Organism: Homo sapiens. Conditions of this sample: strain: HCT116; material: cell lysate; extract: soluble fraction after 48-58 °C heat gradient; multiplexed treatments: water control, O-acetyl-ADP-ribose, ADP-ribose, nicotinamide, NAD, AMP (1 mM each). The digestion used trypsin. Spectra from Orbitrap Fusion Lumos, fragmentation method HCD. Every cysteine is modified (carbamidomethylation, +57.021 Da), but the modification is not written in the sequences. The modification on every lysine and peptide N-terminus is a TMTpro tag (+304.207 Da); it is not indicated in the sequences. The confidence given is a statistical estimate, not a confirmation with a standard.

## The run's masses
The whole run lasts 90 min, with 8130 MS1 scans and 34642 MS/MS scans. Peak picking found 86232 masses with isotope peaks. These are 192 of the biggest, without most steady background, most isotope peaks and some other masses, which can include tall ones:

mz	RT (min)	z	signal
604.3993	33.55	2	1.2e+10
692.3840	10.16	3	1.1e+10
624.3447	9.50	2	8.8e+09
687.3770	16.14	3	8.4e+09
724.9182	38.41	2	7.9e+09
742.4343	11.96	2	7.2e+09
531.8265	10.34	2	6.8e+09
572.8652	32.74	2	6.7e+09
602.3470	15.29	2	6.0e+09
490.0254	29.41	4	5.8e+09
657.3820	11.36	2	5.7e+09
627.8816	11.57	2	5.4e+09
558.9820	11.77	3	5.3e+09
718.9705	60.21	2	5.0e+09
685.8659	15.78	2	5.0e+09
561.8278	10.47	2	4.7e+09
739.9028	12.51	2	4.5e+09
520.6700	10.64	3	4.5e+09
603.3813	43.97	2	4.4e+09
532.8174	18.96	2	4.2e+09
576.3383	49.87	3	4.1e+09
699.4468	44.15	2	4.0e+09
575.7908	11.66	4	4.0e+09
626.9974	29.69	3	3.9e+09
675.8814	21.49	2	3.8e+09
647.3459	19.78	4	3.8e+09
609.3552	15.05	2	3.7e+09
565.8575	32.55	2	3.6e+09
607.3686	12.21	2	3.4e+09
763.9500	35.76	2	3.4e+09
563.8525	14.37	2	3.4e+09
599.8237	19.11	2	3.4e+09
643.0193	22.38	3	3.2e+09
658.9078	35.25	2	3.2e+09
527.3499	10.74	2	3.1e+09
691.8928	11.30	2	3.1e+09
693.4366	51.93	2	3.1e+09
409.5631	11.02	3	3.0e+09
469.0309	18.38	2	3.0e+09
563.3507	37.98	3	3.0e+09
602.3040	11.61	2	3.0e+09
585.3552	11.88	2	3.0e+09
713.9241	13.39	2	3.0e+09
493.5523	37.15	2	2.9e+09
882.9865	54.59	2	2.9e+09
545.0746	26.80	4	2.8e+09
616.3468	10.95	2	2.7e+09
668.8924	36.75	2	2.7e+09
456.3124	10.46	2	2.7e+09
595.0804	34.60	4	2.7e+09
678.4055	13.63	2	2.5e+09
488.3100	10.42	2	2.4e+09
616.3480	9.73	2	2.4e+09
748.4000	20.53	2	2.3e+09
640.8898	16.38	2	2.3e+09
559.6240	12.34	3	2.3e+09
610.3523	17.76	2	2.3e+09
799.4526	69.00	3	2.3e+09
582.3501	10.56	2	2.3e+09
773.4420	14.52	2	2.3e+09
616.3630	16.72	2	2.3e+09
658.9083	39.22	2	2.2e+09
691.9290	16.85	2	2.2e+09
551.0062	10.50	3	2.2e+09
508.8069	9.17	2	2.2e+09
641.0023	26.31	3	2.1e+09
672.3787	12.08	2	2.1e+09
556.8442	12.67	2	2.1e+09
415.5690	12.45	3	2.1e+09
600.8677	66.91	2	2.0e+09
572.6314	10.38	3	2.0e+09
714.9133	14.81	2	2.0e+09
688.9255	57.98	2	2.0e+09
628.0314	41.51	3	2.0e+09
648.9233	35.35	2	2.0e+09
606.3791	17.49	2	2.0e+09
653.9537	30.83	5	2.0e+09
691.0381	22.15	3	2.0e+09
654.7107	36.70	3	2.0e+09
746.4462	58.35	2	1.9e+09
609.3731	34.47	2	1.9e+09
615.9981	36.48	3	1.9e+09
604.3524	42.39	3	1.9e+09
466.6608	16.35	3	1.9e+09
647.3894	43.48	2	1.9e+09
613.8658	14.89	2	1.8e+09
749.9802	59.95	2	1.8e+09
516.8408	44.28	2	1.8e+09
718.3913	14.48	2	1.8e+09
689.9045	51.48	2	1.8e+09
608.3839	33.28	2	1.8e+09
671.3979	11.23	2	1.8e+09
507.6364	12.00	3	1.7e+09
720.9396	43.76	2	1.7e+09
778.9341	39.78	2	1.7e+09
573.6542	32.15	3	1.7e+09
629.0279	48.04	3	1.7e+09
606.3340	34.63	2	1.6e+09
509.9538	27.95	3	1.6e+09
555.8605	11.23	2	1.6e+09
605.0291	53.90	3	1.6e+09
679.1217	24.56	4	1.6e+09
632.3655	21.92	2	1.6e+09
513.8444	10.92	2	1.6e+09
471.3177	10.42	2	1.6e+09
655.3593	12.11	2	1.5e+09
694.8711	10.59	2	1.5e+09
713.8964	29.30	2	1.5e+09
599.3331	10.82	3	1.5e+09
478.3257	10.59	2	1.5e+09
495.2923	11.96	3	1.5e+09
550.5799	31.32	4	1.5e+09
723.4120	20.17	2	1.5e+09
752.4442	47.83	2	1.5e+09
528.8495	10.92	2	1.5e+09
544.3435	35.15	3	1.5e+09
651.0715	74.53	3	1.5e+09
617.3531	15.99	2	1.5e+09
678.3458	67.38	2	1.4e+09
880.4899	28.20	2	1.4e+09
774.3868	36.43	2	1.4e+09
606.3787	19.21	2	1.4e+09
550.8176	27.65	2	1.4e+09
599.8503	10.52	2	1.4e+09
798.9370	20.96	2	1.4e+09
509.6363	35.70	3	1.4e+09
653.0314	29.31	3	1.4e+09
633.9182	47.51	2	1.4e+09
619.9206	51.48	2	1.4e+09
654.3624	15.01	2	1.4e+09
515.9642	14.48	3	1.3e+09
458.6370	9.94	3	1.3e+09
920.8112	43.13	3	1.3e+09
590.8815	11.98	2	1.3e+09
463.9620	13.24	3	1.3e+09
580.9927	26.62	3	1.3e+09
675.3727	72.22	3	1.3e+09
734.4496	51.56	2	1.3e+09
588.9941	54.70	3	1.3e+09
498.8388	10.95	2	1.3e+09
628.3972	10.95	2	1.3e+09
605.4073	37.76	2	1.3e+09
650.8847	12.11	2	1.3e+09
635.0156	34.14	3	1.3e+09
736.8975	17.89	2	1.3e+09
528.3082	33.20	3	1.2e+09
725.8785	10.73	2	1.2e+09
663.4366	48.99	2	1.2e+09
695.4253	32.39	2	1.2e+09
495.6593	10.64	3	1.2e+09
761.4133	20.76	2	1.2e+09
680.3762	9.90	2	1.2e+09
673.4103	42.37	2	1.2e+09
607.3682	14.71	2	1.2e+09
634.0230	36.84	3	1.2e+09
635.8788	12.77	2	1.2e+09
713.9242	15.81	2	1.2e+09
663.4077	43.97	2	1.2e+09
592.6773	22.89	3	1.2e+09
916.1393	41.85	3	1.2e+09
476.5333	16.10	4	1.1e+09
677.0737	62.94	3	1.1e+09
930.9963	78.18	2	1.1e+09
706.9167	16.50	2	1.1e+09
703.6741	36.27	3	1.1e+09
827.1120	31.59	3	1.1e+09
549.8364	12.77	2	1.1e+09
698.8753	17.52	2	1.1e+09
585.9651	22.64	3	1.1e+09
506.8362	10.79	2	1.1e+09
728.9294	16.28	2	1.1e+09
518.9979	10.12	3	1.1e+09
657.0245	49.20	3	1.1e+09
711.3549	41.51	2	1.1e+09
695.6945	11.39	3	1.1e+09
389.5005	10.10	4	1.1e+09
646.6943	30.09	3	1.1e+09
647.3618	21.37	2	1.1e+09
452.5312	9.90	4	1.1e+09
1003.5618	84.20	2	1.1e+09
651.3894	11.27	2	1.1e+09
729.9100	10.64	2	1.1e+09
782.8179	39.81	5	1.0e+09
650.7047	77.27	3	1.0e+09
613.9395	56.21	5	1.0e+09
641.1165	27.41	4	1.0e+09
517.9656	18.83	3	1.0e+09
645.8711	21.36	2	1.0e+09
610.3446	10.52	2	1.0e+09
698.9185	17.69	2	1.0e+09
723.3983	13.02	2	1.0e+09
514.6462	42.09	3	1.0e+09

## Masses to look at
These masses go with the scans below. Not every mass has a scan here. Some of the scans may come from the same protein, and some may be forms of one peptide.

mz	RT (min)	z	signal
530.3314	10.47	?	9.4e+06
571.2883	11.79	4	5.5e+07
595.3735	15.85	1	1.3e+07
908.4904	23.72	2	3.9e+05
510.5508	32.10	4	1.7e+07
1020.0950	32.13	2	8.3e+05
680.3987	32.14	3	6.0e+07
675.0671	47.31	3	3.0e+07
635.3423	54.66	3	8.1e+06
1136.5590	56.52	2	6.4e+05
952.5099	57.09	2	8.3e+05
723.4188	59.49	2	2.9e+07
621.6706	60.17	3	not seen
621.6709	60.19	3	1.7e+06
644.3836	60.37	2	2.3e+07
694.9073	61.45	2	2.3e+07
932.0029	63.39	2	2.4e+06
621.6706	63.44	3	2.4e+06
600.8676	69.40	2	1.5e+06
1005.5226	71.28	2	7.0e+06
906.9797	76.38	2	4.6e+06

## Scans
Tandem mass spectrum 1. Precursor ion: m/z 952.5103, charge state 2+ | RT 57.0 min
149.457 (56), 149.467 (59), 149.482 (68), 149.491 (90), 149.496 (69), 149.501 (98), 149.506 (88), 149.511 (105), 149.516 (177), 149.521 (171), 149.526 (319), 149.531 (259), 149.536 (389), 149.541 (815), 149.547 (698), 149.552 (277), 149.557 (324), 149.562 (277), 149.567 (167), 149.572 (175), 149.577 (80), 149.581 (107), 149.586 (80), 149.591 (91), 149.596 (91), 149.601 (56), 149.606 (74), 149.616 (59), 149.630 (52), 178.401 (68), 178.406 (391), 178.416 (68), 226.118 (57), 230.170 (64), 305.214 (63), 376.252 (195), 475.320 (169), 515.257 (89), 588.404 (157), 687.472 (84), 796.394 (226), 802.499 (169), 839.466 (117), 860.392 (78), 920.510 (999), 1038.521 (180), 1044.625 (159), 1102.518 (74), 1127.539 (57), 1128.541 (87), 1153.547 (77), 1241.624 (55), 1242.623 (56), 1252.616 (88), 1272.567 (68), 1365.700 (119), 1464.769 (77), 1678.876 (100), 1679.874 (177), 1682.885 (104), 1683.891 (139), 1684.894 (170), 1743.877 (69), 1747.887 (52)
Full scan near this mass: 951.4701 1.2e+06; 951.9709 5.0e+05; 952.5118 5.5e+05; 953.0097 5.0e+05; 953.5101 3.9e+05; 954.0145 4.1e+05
Candidates, best first:
#1 AVLVDLEPGT[Dehydrated]M[Oxidation]DSVR (confidence 0.15)
#2 AVLVDLEPGTM[Oxidation]D[Dehydrated]SVR (confidence 0.10)
#3 AVLVDLEPGTM[Oxidation]DS[Dehydrated]VR (confidence 0.10)
Source protein: Tubulin beta-4B chain (TUBB4B, P68371) (or a close relative), if the peptide is right
Peak annotations, assuming the first: 860.392 [y8], 1102.518 [y10], 376.252 [b1], 475.320 [b2], 588.404 [b3], 687.472 [b4], 802.499 [b5], 1044.625 [b7], 796.394 [y8-CH4SO], 1038.521 [y10-CH4SO], 1153.547 [y11-CH4SO], 1252.616 [y12-CH4SO], 1365.700 [y13-CH4SO], 1464.769 [y14-CH4SO], 920.510 [precursor-CH4SO 2+], 305.214 [whole tag]

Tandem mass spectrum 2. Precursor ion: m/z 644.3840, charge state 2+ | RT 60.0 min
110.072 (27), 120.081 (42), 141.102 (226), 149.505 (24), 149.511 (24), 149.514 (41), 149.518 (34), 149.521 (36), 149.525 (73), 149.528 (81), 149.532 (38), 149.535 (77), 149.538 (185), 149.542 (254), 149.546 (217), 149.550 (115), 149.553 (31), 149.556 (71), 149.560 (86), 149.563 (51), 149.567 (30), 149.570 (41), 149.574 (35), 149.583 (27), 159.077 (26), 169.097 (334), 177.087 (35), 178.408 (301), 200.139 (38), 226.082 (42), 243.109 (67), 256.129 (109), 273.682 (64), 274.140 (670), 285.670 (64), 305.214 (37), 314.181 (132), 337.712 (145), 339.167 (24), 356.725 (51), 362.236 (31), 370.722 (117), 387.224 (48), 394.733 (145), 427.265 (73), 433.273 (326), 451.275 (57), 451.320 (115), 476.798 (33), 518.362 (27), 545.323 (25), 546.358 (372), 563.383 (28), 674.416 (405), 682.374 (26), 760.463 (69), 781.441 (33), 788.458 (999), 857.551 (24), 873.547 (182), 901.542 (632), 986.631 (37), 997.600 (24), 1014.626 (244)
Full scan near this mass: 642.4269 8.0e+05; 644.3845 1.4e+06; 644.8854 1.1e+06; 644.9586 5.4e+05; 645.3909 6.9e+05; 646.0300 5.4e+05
Candidates, best first:
#1 GALQNIIPAS (confidence 0.99)
Source protein: Glyceraldehyde-3-phosphate dehydrogenase (GAPDH, P04406)
Peak annotations: 177.087 [y2], 274.140 [y3], 387.224 [y4], 362.236 [b1], 433.273 [b2], 546.358 [b3], 674.416 [b4], 788.458 [b5], 901.542 [b6], 1014.626 [b7], 159.077 [y2-H2O], 256.129 [y3-H2O], 997.600 [b7-NH3], 518.362 [a3], 760.463 [a5], 873.547 [a6], 986.631 [a7], 141.102 [int PA-CO], 169.097 [int PA], 243.109 [int QN], 305.214 [whole tag]

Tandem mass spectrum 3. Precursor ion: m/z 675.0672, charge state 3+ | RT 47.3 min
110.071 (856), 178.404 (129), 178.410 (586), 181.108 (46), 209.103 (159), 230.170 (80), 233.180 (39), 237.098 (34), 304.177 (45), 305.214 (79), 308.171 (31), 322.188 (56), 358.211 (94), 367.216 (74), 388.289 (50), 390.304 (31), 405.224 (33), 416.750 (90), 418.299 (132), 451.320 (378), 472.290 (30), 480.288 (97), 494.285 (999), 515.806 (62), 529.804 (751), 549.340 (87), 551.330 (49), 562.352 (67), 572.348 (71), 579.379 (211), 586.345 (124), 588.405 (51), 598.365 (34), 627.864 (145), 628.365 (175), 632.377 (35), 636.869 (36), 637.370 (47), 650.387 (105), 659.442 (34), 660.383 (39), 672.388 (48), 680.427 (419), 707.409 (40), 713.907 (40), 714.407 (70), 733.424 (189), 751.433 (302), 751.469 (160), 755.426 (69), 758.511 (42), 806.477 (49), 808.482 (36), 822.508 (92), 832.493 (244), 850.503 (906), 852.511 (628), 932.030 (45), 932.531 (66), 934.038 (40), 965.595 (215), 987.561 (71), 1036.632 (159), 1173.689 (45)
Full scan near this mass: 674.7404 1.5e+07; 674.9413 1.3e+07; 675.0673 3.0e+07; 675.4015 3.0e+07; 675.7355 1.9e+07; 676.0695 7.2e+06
Candidates, best first:
#1 LMTTVHAITATQK (confidence 0.99)
Source protein: Glyceraldehyde-3-phosphate dehydrogenase (GAPDH, P04406)
Peak annotations: 451.320 [y1], 579.379 [y2], 680.427 [y3], 751.469 [y4], 852.511 [y5], 965.595 [y6], 1036.632 [y7], 1173.689 [y8], 418.299 [b1], 549.340 [b2], 650.387 [b3], 751.433 [b4], 850.503 [b5], 987.561 [b6], 494.285 [b6 2+], 529.804 [b7 2+], 586.345 [b8 2+], 636.869 [b9 2+], 672.388 [b10 2+], 562.352 [y2-NH3], 628.365 [y9-NH3 2+], 632.377 [b3-H2O], 733.424 [b4-H2O], 832.493 [b5-H2O], 627.864 [b9-H2O 2+], 713.907 [b11-H2O 2+], 390.304 [a1], 822.508 [a5], 181.108 [int HA-CO], 209.103 [int HA], 308.171 [int VHA], 322.188 [int HAI], 110.071 [immonium H], 305.214 [whole tag], 637.370 [b9 2+ 13C], 714.407 [b11-H2O 2+ 13C]

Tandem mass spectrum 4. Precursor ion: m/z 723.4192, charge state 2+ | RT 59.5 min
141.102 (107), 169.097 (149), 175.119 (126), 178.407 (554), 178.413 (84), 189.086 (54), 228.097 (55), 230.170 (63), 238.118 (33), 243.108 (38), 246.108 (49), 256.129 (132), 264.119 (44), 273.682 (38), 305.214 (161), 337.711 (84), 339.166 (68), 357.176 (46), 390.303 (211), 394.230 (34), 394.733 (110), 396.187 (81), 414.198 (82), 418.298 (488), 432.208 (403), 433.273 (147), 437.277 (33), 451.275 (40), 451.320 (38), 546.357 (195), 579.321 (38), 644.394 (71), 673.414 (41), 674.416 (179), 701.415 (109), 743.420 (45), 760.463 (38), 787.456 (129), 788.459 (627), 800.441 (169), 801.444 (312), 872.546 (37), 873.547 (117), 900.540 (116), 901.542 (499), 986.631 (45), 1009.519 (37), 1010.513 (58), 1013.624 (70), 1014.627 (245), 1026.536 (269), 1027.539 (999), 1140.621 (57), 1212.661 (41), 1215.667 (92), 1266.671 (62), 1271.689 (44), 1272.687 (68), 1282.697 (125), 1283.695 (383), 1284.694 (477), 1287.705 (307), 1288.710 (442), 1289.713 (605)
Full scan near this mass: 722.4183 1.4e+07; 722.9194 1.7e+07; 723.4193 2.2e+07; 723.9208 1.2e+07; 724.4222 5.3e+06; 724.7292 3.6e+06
Relative to scan 2, the neutral mass is about 158.07 Da heavier. Recurring here: scan 2's b2, b3, b4, b5, b6 and b7. Shifted by that mass: scan 2's y3 to 432.208 (y5 here).
Candidates, best first:
#1 GALQNIIPASTG (confidence 0.99)
Source protein: Glyceraldehyde-3-phosphate dehydrogenase (GAPDH, P04406)
Peak annotations: 264.119 [y3], 432.208 [y5], 433.273 [b2], 546.357 [b3], 674.416 [b4], 788.459 [b5], 901.542 [b6], 1014.627 [b7], 246.108 [y3-H2O], 414.198 [y5-H2O], 760.463 [a5], 873.547 [a6], 986.631 [a7], 238.118 [int PAS-H2O], 256.129 [int PAS], 357.176 [int PAST], 305.214 [whole tag]

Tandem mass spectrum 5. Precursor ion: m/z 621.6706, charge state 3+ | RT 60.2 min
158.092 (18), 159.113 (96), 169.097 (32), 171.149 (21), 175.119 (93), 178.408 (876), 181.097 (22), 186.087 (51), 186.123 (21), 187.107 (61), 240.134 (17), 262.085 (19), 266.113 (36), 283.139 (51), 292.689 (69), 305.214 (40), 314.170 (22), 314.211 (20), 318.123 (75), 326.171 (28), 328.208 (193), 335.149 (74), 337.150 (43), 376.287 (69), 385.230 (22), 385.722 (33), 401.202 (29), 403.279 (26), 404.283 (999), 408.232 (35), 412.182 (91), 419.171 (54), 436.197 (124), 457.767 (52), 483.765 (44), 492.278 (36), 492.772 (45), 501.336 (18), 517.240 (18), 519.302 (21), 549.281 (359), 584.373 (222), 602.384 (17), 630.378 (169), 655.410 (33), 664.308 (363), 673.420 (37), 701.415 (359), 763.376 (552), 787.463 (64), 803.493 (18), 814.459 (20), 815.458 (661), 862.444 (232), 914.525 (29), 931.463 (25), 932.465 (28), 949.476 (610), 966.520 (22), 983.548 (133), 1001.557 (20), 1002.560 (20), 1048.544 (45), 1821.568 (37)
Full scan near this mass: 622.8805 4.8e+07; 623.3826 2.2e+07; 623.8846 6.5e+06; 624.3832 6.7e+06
Candidates, best first:
#1 VPT[Formyl]ANVSVVDLTCR (confidence 0.65)
Source protein: Glyceraldehyde-3-phosphate dehydrogenase (GAPDH, P04406), if the peptide is right
Peak annotations: 175.119 [y1], 335.149 [y2], 436.197 [y3], 549.281 [y4], 664.308 [y5], 763.376 [y6], 862.444 [y7], 949.476 [y8], 1048.544 [y9], 404.283 [b1], 501.336 [b2], 630.378 [b3], 701.415 [b4], 815.458 [b5], 914.525 [b6], 1001.557 [b7], 158.092 [y1-NH3], 318.123 [y2-NH3], 419.171 [y3-NH3], 931.463 [y8-H2O], 983.548 [b7-H2O], 376.287 [a1], 602.384 [a3], 673.420 [a4], 787.463 [a5], 159.113 [int VS-CO], 169.097 [int VS-H2O], 186.087 [int AN], 187.107 [int VS], 262.085 [int TC], 314.170 [int VVD], 401.202 [int SVVD], 412.182 [int PT[Formyl]AN], 305.214 [whole tag], 932.465 [y8-H2O 13C], 1002.560 [b7 13C]

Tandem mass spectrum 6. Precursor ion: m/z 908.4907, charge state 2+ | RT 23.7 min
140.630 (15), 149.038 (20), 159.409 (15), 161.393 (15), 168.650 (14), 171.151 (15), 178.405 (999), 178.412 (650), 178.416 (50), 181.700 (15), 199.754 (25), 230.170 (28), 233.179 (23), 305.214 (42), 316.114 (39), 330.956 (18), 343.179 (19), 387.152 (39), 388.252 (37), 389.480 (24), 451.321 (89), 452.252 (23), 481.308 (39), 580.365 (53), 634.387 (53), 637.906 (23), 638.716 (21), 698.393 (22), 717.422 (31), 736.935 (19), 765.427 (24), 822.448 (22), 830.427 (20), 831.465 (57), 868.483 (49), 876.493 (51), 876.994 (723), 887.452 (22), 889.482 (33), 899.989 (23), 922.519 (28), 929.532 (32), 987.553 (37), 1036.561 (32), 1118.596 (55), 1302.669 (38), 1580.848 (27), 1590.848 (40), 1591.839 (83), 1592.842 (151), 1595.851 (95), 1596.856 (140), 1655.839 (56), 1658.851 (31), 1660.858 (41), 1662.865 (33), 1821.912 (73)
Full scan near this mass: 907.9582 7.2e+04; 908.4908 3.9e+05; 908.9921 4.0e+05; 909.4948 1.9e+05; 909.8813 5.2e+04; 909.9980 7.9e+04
Candidates, best first:
#1 M[Oxidation]FVMGVNHEK (confidence 0.90)
Source protein: Glyceraldehyde-3-phosphate dehydrogenase (GAPDH, P04406)
Peak annotations: 451.321 [y1], 580.365 [y2], 717.422 [y3], 831.465 [y4], 987.553 [y6], 1118.596 [y7], 452.252 [b1], 698.393 [b3], 634.387 [b3-CH4SO], 765.427 [b4-CH4SO], 822.448 [b5-CH4SO], 876.493 [precursor-CH4SO 2+], 305.214 [whole tag]

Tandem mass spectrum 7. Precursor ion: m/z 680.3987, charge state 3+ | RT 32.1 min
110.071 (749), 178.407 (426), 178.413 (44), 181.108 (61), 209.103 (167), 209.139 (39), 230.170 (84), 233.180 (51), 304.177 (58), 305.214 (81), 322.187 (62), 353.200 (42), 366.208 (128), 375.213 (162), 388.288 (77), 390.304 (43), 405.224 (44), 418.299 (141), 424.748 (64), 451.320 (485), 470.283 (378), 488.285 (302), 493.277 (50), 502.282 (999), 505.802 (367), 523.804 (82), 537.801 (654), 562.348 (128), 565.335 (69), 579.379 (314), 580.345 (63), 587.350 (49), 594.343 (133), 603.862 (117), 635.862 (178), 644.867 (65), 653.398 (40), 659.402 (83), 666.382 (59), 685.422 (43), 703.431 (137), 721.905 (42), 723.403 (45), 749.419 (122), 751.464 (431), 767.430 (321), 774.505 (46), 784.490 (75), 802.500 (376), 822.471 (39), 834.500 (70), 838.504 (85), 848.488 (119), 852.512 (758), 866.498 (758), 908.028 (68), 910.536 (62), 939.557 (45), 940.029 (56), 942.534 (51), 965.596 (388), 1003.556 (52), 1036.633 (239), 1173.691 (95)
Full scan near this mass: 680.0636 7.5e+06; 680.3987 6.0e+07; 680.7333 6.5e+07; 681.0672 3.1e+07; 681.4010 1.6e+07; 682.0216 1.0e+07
Relative to scan 3, the neutral mass is about 15.99 Da heavier. Recurring here: scan 3's b1, y1, y2, y4, y5, y6, y7 and y8. Shifted by that mass: scan 3's b2 to 565.335, b3 to 666.382, b4 to 767.430, b5 to 866.498, b6 to 1003.556.
Candidates, best first:
#1 LM[Oxidation]TTVHAITATQK (confidence 0.99)
Source protein: Glyceraldehyde-3-phosphate dehydrogenase (GAPDH, P04406)
Peak annotations: 451.320 [y1], 579.379 [y2], 751.464 [y4], 852.512 [y5], 965.596 [y6], 1036.633 [y7], 1173.691 [y8], 587.350 [y8 2+], 418.299 [b1], 565.335 [b2], 666.382 [b3], 767.430 [b4], 866.498 [b5], 1003.556 [b6], 502.282 [b6 2+], 537.801 [b7 2+], 594.343 [b8 2+], 644.867 [b9 2+], 562.348 [y2-NH3], 834.500 [y5-H2O], 703.431 [b4-CH4SO], 749.419 [b4-H2O], 802.500 [b5-CH4SO], 848.488 [b5-H2O], 939.557 [b6-CH4SO], 493.277 [b6-H2O 2+], 635.862 [b9-H2O 2+], 721.905 [b11-H2O 2+], 390.304 [a1], 838.504 [a5], 181.108 [int HA-CO], 209.103 [int HA], 322.187 [int HAI], 110.071 [immonium H], 305.214 [whole tag]

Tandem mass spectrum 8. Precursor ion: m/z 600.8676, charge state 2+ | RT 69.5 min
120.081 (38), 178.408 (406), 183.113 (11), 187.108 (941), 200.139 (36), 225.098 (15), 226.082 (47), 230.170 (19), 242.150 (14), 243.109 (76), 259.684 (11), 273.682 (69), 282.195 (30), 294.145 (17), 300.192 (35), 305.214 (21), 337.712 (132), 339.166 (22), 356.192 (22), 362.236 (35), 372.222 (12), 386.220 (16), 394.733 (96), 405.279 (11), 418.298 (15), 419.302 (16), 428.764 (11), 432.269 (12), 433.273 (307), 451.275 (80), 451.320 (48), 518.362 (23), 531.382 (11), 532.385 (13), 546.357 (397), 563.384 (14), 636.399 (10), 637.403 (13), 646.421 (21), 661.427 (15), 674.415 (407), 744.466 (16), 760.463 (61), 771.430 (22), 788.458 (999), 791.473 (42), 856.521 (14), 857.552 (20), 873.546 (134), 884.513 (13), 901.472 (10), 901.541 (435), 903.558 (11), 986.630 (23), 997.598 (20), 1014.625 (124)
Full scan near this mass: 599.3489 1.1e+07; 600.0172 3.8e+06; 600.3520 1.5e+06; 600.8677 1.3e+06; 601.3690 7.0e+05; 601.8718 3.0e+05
Against scan 2, this peptide measures about 87.03 Da lighter. Recurring here: scan 2's b1, b2, b3, b4, b5, b6 and b7. Shifted by that mass: scan 2's y3 to 187.108 (y2 here), y4 to 300.192 (y3 here).
Candidates, best first:
#1 GALQNIIPA (confidence 0.99)
Source protein: Glyceraldehyde-3-phosphate dehydrogenase (GAPDH, P04406)
Peak annotations: 187.108 [y2], 300.192 [y3], 362.236 [b1], 433.273 [b2], 546.357 [b3], 674.415 [b4], 788.458 [b5], 901.541 [b6], 1014.625 [b7], 771.430 [b5-NH3], 884.513 [b6-NH3], 997.598 [b7-NH3], 405.279 [a2], 518.362 [a3], 646.421 [a4], 760.463 [a5], 873.546 [a6], 986.630 [a7], 242.150 [int LQ], 243.109 [int QN], 356.192 [int LQN], 305.214 [whole tag]

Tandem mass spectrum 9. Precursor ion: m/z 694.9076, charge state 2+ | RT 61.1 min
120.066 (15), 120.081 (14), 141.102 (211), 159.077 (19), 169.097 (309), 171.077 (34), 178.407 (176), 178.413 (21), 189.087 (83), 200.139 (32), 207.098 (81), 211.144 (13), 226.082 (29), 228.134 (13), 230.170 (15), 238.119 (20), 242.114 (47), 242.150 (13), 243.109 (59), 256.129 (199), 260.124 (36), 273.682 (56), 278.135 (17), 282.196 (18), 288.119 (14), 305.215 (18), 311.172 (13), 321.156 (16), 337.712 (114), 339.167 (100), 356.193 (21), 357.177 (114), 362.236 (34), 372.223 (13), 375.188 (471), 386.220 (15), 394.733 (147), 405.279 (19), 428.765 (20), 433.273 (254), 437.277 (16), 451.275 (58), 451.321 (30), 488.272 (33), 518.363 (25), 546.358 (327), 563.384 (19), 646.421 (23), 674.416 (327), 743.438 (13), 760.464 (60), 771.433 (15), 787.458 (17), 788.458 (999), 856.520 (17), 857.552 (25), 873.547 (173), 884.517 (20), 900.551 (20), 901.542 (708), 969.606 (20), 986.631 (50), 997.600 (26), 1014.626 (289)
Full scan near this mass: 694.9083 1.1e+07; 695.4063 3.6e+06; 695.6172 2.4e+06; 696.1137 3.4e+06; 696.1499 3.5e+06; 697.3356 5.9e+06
Compared with scan 4, this peptide measures about 57.02 Da lighter. Shared peaks include that scan's b2, b3, b4, b5, b6 and b7. Moved by the same mass: that scan's y3 to 207.098 (y2 here), y5 to 375.188 (y4 here).
Candidates, best first:
#1 GALQNIIPAST (confidence 0.99)
Source protein: Glyceraldehyde-3-phosphate dehydrogenase (GAPDH, P04406)
Peak annotations: 120.066 [y1], 207.098 [y2], 278.135 [y3], 375.188 [y4], 488.272 [y5], 362.236 [b1], 433.273 [b2], 546.358 [b3], 674.416 [b4], 788.458 [b5], 901.542 [b6], 1014.626 [b7], 189.087 [y2-H2O], 260.124 [y3-H2O], 357.177 [y4-H2O], 771.433 [b5-NH3], 884.517 [b6-NH3], 997.600 [b7-NH3], 405.279 [a2], 518.363 [a3], 646.421 [a4], 760.464 [a5], 873.547 [a6], 986.631 [a7], 141.102 [int PA-CO], 159.077 [int AS], 169.097 [int PA], 200.139 [int NI-CO], 211.144 [int IP], 228.134 [int NI], 238.119 [int PAS-H2O], 242.150 [int LQ], 243.109 [int QN], 256.129 [int PAS], 356.193 [int LQN], 305.215 [whole tag]

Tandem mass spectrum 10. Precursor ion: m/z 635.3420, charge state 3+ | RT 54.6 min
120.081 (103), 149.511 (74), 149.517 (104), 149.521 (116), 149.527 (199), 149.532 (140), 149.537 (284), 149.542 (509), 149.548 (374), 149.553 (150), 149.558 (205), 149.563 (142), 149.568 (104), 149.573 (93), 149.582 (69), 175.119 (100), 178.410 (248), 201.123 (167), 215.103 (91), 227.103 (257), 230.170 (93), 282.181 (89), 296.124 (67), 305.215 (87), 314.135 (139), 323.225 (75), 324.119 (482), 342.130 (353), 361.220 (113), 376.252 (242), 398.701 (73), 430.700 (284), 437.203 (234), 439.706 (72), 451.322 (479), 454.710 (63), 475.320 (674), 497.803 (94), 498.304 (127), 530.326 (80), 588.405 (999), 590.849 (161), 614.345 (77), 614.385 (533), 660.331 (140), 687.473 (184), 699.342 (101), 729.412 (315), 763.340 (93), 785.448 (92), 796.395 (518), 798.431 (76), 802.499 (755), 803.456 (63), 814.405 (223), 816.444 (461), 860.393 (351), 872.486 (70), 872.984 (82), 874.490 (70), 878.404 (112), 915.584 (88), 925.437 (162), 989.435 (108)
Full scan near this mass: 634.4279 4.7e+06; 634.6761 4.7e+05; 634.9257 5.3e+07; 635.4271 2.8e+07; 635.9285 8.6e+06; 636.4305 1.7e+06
Candidates, best first: unidentified

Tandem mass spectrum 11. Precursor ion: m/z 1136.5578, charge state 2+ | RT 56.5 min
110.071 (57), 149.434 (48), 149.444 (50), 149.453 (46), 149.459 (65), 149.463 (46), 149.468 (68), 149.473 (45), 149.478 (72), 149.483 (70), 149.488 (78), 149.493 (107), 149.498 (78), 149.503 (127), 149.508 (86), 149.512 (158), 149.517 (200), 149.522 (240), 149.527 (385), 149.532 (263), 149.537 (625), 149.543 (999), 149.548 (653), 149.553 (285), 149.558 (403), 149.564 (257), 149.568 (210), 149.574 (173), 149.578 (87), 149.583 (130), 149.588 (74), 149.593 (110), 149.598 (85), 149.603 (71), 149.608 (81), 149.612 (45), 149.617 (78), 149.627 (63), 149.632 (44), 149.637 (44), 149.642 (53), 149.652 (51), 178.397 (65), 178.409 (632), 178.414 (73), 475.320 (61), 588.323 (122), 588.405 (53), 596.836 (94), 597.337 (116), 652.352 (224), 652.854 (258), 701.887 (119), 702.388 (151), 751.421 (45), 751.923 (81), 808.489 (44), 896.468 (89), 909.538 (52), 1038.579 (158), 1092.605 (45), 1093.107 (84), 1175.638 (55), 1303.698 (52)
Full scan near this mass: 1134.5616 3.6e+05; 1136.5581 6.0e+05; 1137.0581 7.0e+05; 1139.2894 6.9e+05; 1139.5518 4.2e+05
Candidates, best first:
#1 GILGYTEHQVVSSDFNSD (confidence 0.85)
Source protein: Glyceraldehyde-3-phosphate dehydrogenase (GAPDH, P04406)
Peak annotations: 475.320 [b2], 588.405 [b3], 808.489 [b5], 909.538 [b6], 1038.579 [b7], 1175.638 [b8], 1303.698 [b9], 652.352 [b9 2+], 701.887 [b10 2+], 751.421 [b11 2+], 110.071 [immonium H], 652.854 [b9 2+ 13C], 702.388 [b10 2+ 13C], 751.923 [b11 2+ 13C]

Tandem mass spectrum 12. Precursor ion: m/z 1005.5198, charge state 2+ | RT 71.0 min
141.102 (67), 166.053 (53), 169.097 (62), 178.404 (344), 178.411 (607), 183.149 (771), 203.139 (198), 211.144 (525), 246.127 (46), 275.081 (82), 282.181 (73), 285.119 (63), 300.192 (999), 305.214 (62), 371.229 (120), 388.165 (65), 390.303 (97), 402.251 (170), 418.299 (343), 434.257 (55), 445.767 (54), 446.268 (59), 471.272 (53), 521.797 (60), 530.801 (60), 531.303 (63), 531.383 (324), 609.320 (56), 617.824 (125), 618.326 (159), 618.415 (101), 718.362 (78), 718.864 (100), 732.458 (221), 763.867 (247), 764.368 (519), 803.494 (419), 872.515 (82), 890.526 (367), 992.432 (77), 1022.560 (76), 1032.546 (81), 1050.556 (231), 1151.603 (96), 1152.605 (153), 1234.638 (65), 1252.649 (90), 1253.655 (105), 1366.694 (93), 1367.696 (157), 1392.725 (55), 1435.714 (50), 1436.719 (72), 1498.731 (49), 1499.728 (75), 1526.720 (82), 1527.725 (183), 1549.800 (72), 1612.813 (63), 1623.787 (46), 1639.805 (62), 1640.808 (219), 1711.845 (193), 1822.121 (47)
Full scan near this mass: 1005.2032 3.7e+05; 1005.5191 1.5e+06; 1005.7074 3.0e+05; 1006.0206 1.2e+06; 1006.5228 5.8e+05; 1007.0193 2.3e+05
Candidates, best first:
#1 IISNASCTTNCLAPLA (confidence 0.99)
Source protein: Glyceraldehyde-3-phosphate dehydrogenase (GAPDH, P04406)
Peak annotations: 203.139 [y2], 300.192 [y3], 371.229 [y4], 418.299 [b1], 531.383 [b2], 618.415 [b3], 732.458 [b4], 803.494 [b5], 890.526 [b6], 1050.556 [b7], 1151.603 [b8], 1252.649 [b9], 1366.694 [b10], 1526.720 [b11], 1639.805 [b12], 282.181 [y3-H2O], 872.515 [b6-H2O], 1032.546 [b7-H2O], 1234.638 [b9-H2O], 390.303 [a1], 1022.560 [a7], 1498.731 [a11], 388.165 [int NCL], 305.214 [whole tag], 1253.655 [b9 13C], 1499.728 [a11 13C]

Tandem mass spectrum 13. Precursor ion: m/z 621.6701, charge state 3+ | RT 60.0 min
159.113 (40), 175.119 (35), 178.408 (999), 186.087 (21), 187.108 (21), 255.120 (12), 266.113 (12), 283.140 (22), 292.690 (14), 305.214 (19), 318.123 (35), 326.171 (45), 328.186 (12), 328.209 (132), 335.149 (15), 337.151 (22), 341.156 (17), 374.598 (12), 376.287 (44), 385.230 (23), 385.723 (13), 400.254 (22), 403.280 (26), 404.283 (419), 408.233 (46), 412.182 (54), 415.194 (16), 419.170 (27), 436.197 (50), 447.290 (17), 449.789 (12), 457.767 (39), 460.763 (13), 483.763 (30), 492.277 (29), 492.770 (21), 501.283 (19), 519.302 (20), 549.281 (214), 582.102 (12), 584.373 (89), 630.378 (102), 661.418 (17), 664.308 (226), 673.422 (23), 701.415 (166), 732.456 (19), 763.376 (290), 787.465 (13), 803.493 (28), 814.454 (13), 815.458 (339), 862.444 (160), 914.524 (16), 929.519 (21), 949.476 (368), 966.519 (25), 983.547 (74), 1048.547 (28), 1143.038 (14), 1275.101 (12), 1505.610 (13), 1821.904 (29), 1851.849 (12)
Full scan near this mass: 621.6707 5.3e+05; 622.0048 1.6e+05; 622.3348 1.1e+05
Candidates, best first:
#1 VPT[Formyl]ANVSVVDLTCR (confidence 0.85)
Source protein: Glyceraldehyde-3-phosphate dehydrogenase (GAPDH, P04406)
Peak annotations: 175.119 [y1], 335.149 [y2], 436.197 [y3], 549.281 [y4], 664.308 [y5], 763.376 [y6], 862.444 [y7], 949.476 [y8], 1048.547 [y9], 404.283 [b1], 630.378 [b3], 701.415 [b4], 815.458 [b5], 914.524 [b6], 318.123 [y2-NH3], 419.170 [y3-NH3], 983.547 [b7-H2O], 376.287 [a1], 673.422 [a4], 787.465 [a5], 159.113 [int VS-CO], 186.087 [int AN], 187.108 [int VS], 328.186 [int VDL], 412.182 [int PT[Formyl]AN], 305.214 [whole tag]

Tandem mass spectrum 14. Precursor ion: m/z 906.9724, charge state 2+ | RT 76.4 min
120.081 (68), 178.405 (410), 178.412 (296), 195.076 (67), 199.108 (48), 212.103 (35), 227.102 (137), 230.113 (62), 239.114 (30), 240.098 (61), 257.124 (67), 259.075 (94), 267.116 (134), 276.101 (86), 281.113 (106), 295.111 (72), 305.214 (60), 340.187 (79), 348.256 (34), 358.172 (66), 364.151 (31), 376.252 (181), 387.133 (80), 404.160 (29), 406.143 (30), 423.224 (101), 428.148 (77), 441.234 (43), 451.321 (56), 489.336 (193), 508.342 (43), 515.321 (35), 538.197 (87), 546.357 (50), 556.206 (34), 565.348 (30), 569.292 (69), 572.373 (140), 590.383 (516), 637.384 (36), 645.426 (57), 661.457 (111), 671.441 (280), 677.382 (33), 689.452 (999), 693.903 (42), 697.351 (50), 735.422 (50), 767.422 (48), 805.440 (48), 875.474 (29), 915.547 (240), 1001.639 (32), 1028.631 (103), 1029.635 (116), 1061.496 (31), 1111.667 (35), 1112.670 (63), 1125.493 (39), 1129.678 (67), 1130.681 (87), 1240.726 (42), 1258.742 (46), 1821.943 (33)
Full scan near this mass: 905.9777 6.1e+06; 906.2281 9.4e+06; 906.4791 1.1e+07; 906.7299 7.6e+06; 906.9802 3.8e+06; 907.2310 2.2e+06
Candidates, best first:
#1 ALTVPELTQQM[Oxidation]FD (confidence 0.99)
Source protein: Tubulin beta-4B chain (TUBB4B, P68371) (or a close relative)
Peak annotations: 281.113 [y2], 428.148 [y3], 556.206 [y4], 376.252 [b1], 489.336 [b2], 590.383 [b3], 689.452 [b4], 915.547 [b6], 1028.631 [b7], 1129.678 [b8], 364.151 [y3-CH4SO], 538.197 [y4-H2O], 572.373 [b3-H2O], 671.441 [b4-H2O], 1111.667 [b8-H2O], 348.256 [a1], 661.457 [a4], 199.108 [int PE-CO], 212.103 [int TQ-H2O], 227.102 [int PE], 230.113 [int TQ], 257.124 [int QQ], 267.116 [int M[Oxidation]F-CO], 276.101 [int QM[Oxidation]], 295.111 [int M[Oxidation]F], 340.187 [int PEL], 358.172 [int TQQ], 404.160 [int QQM[Oxidation]], 441.234 [int PELT], 569.292 [int PELTQ], 697.351 [int PELTQQ], 120.081 [immonium F], 305.214 [whole tag], 1029.635 [b7 13C], 1130.681 [b8 13C]

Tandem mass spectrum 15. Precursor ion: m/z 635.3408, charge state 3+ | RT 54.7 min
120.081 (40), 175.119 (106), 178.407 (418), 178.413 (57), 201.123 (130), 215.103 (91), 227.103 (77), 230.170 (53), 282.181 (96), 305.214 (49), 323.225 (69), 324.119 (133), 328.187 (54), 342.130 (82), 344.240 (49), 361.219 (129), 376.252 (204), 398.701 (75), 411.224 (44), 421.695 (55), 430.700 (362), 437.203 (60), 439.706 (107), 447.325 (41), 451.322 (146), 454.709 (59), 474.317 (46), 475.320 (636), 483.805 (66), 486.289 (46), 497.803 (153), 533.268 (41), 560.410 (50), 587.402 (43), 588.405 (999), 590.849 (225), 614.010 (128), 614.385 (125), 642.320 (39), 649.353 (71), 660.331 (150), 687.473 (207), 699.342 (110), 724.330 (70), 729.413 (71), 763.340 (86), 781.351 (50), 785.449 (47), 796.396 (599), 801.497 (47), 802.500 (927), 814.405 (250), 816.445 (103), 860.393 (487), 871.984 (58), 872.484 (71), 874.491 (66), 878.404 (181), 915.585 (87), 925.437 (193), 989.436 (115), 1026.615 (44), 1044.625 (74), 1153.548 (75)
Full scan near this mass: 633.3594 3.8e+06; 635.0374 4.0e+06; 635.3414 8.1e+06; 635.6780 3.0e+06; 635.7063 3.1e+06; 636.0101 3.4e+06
Candidates, best first:
#1 AVLVDLE[Dehydrated]PGTM[Oxidation]DSVR (confidence 0.55)
#2 AVLVDLEPGTM[Oxidation]D[Dehydrated]SVR (confidence 0.05)
#3 AVLVDLEPGT[Dehydrated]M[Oxidation]DSVR (confidence 0.05)
Source protein: Tubulin beta-4B chain (TUBB4B, P68371) (or a close relative), if the peptide is right
Peak annotations, assuming the first: 175.119 [y1], 361.219 [y3], 724.330 [y6], 781.351 [y7], 878.404 [y8], 439.706 [y8 2+], 989.436 [y9], 376.252 [b1], 475.320 [b2], 588.405 [b3], 687.473 [b4], 802.500 [b5], 915.585 [b6], 1026.615 [b7], 660.331 [y6-CH4SO], 763.340 [y7-H2O], 814.405 [y8-CH4SO], 860.393 [y8-H2O], 430.700 [y8-H2O 2+], 925.437 [y9-CH4SO], 1153.548 [y11-CH4SO], 447.325 [a2], 560.410 [a3], 614.010 [precursor-CH4SO 3+], 215.103 [int VD], 328.187 [int LVD], 437.203 [int DLE[Dehydrated]P], 305.214 [whole tag]

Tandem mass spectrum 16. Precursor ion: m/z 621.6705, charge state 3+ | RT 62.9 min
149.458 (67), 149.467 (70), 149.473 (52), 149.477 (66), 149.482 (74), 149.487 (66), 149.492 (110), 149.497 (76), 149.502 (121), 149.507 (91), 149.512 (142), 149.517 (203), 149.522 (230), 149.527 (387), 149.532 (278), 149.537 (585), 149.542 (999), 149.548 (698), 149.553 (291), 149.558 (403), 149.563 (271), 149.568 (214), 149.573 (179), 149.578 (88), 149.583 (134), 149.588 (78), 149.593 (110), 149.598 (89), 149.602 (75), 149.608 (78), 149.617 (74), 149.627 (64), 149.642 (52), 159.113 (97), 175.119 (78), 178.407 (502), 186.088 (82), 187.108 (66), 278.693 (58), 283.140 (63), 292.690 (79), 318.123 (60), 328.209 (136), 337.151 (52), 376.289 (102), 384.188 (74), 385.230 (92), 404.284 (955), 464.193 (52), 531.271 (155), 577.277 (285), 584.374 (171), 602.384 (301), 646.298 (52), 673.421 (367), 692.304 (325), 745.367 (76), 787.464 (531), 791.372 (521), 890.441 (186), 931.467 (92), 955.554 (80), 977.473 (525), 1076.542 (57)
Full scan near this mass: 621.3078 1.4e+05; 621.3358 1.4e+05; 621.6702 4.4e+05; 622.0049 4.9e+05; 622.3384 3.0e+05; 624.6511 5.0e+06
Candidates, best first:
#1 VPTANVSVVDLT[Formyl]CR (confidence 0.90)
Source protein: Glyceraldehyde-3-phosphate dehydrogenase (GAPDH, P04406)
Peak annotations: 175.119 [y1], 464.193 [y3], 577.277 [y4], 692.304 [y5], 791.372 [y6], 890.441 [y7], 977.473 [y8], 1076.542 [y9], 404.284 [b1], 602.384 [b3], 673.421 [b4], 787.464 [b5], 318.123 [y2-NH3], 584.374 [b3-H2O], 955.554 [b7-H2O], 376.289 [a1], 384.188 [int PTAN]

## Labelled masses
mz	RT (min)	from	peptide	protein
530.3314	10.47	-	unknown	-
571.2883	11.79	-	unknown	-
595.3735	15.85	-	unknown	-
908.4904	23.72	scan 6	M[Oxidation]FVMGVNHEK	GAPDH
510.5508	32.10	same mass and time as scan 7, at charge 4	LM[Oxidation]TTVHAITATQK	GAPDH
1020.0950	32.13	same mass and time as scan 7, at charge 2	LM[Oxidation]TTVHAITATQK	GAPDH
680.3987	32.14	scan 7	LM[Oxidation]TTVHAITATQK	GAPDH
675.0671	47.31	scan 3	LMTTVHAITATQK	GAPDH
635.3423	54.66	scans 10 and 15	AVLVDLE[Dehydrated]PGTM[Oxidation]DSVR (uncertain)	TUBB4B (or a close relative), if the peptide is right
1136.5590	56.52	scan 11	GILGYTEHQVVSSDFNSD	GAPDH
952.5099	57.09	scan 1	AVLVDLEPGT[Dehydrated]M[Oxidation]DSVR (only a guess)	TUBB4B (or a close relative), if the peptide is right
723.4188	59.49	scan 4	GALQNIIPASTG	GAPDH
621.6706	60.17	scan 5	VPT[Formyl]ANVSVVDLTCR (uncertain)	GAPDH, if the peptide is right
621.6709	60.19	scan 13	VPT[Formyl]ANVSVVDLTCR	GAPDH
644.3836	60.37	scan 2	GALQNIIPAS	GAPDH
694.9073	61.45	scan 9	GALQNIIPAST	GAPDH
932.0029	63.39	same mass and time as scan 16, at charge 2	VPTANVSVVDLT[Formyl]CR	GAPDH
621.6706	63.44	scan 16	VPTANVSVVDLT[Formyl]CR	GAPDH
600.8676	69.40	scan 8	GALQNIIPA	GAPDH
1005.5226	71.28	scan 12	IISNASCTTNCLAPLA	GAPDH
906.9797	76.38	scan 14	ALTVPELTQQM[Oxidation]FD	TUBB4B (or a close relative)

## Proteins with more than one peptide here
- Scans 2, 3, 4, 6, 7, 8, 9, 11, 12, 13 and 16: 9 peptides of Glyceraldehyde-3-phosphate dehydrogenase (GAPDH, P04406). These scans cover residues 130-139, 146-161, 174-186, 201-212, 235-248 and 272-289 of its 335 residues. Scan 5 may belong here too.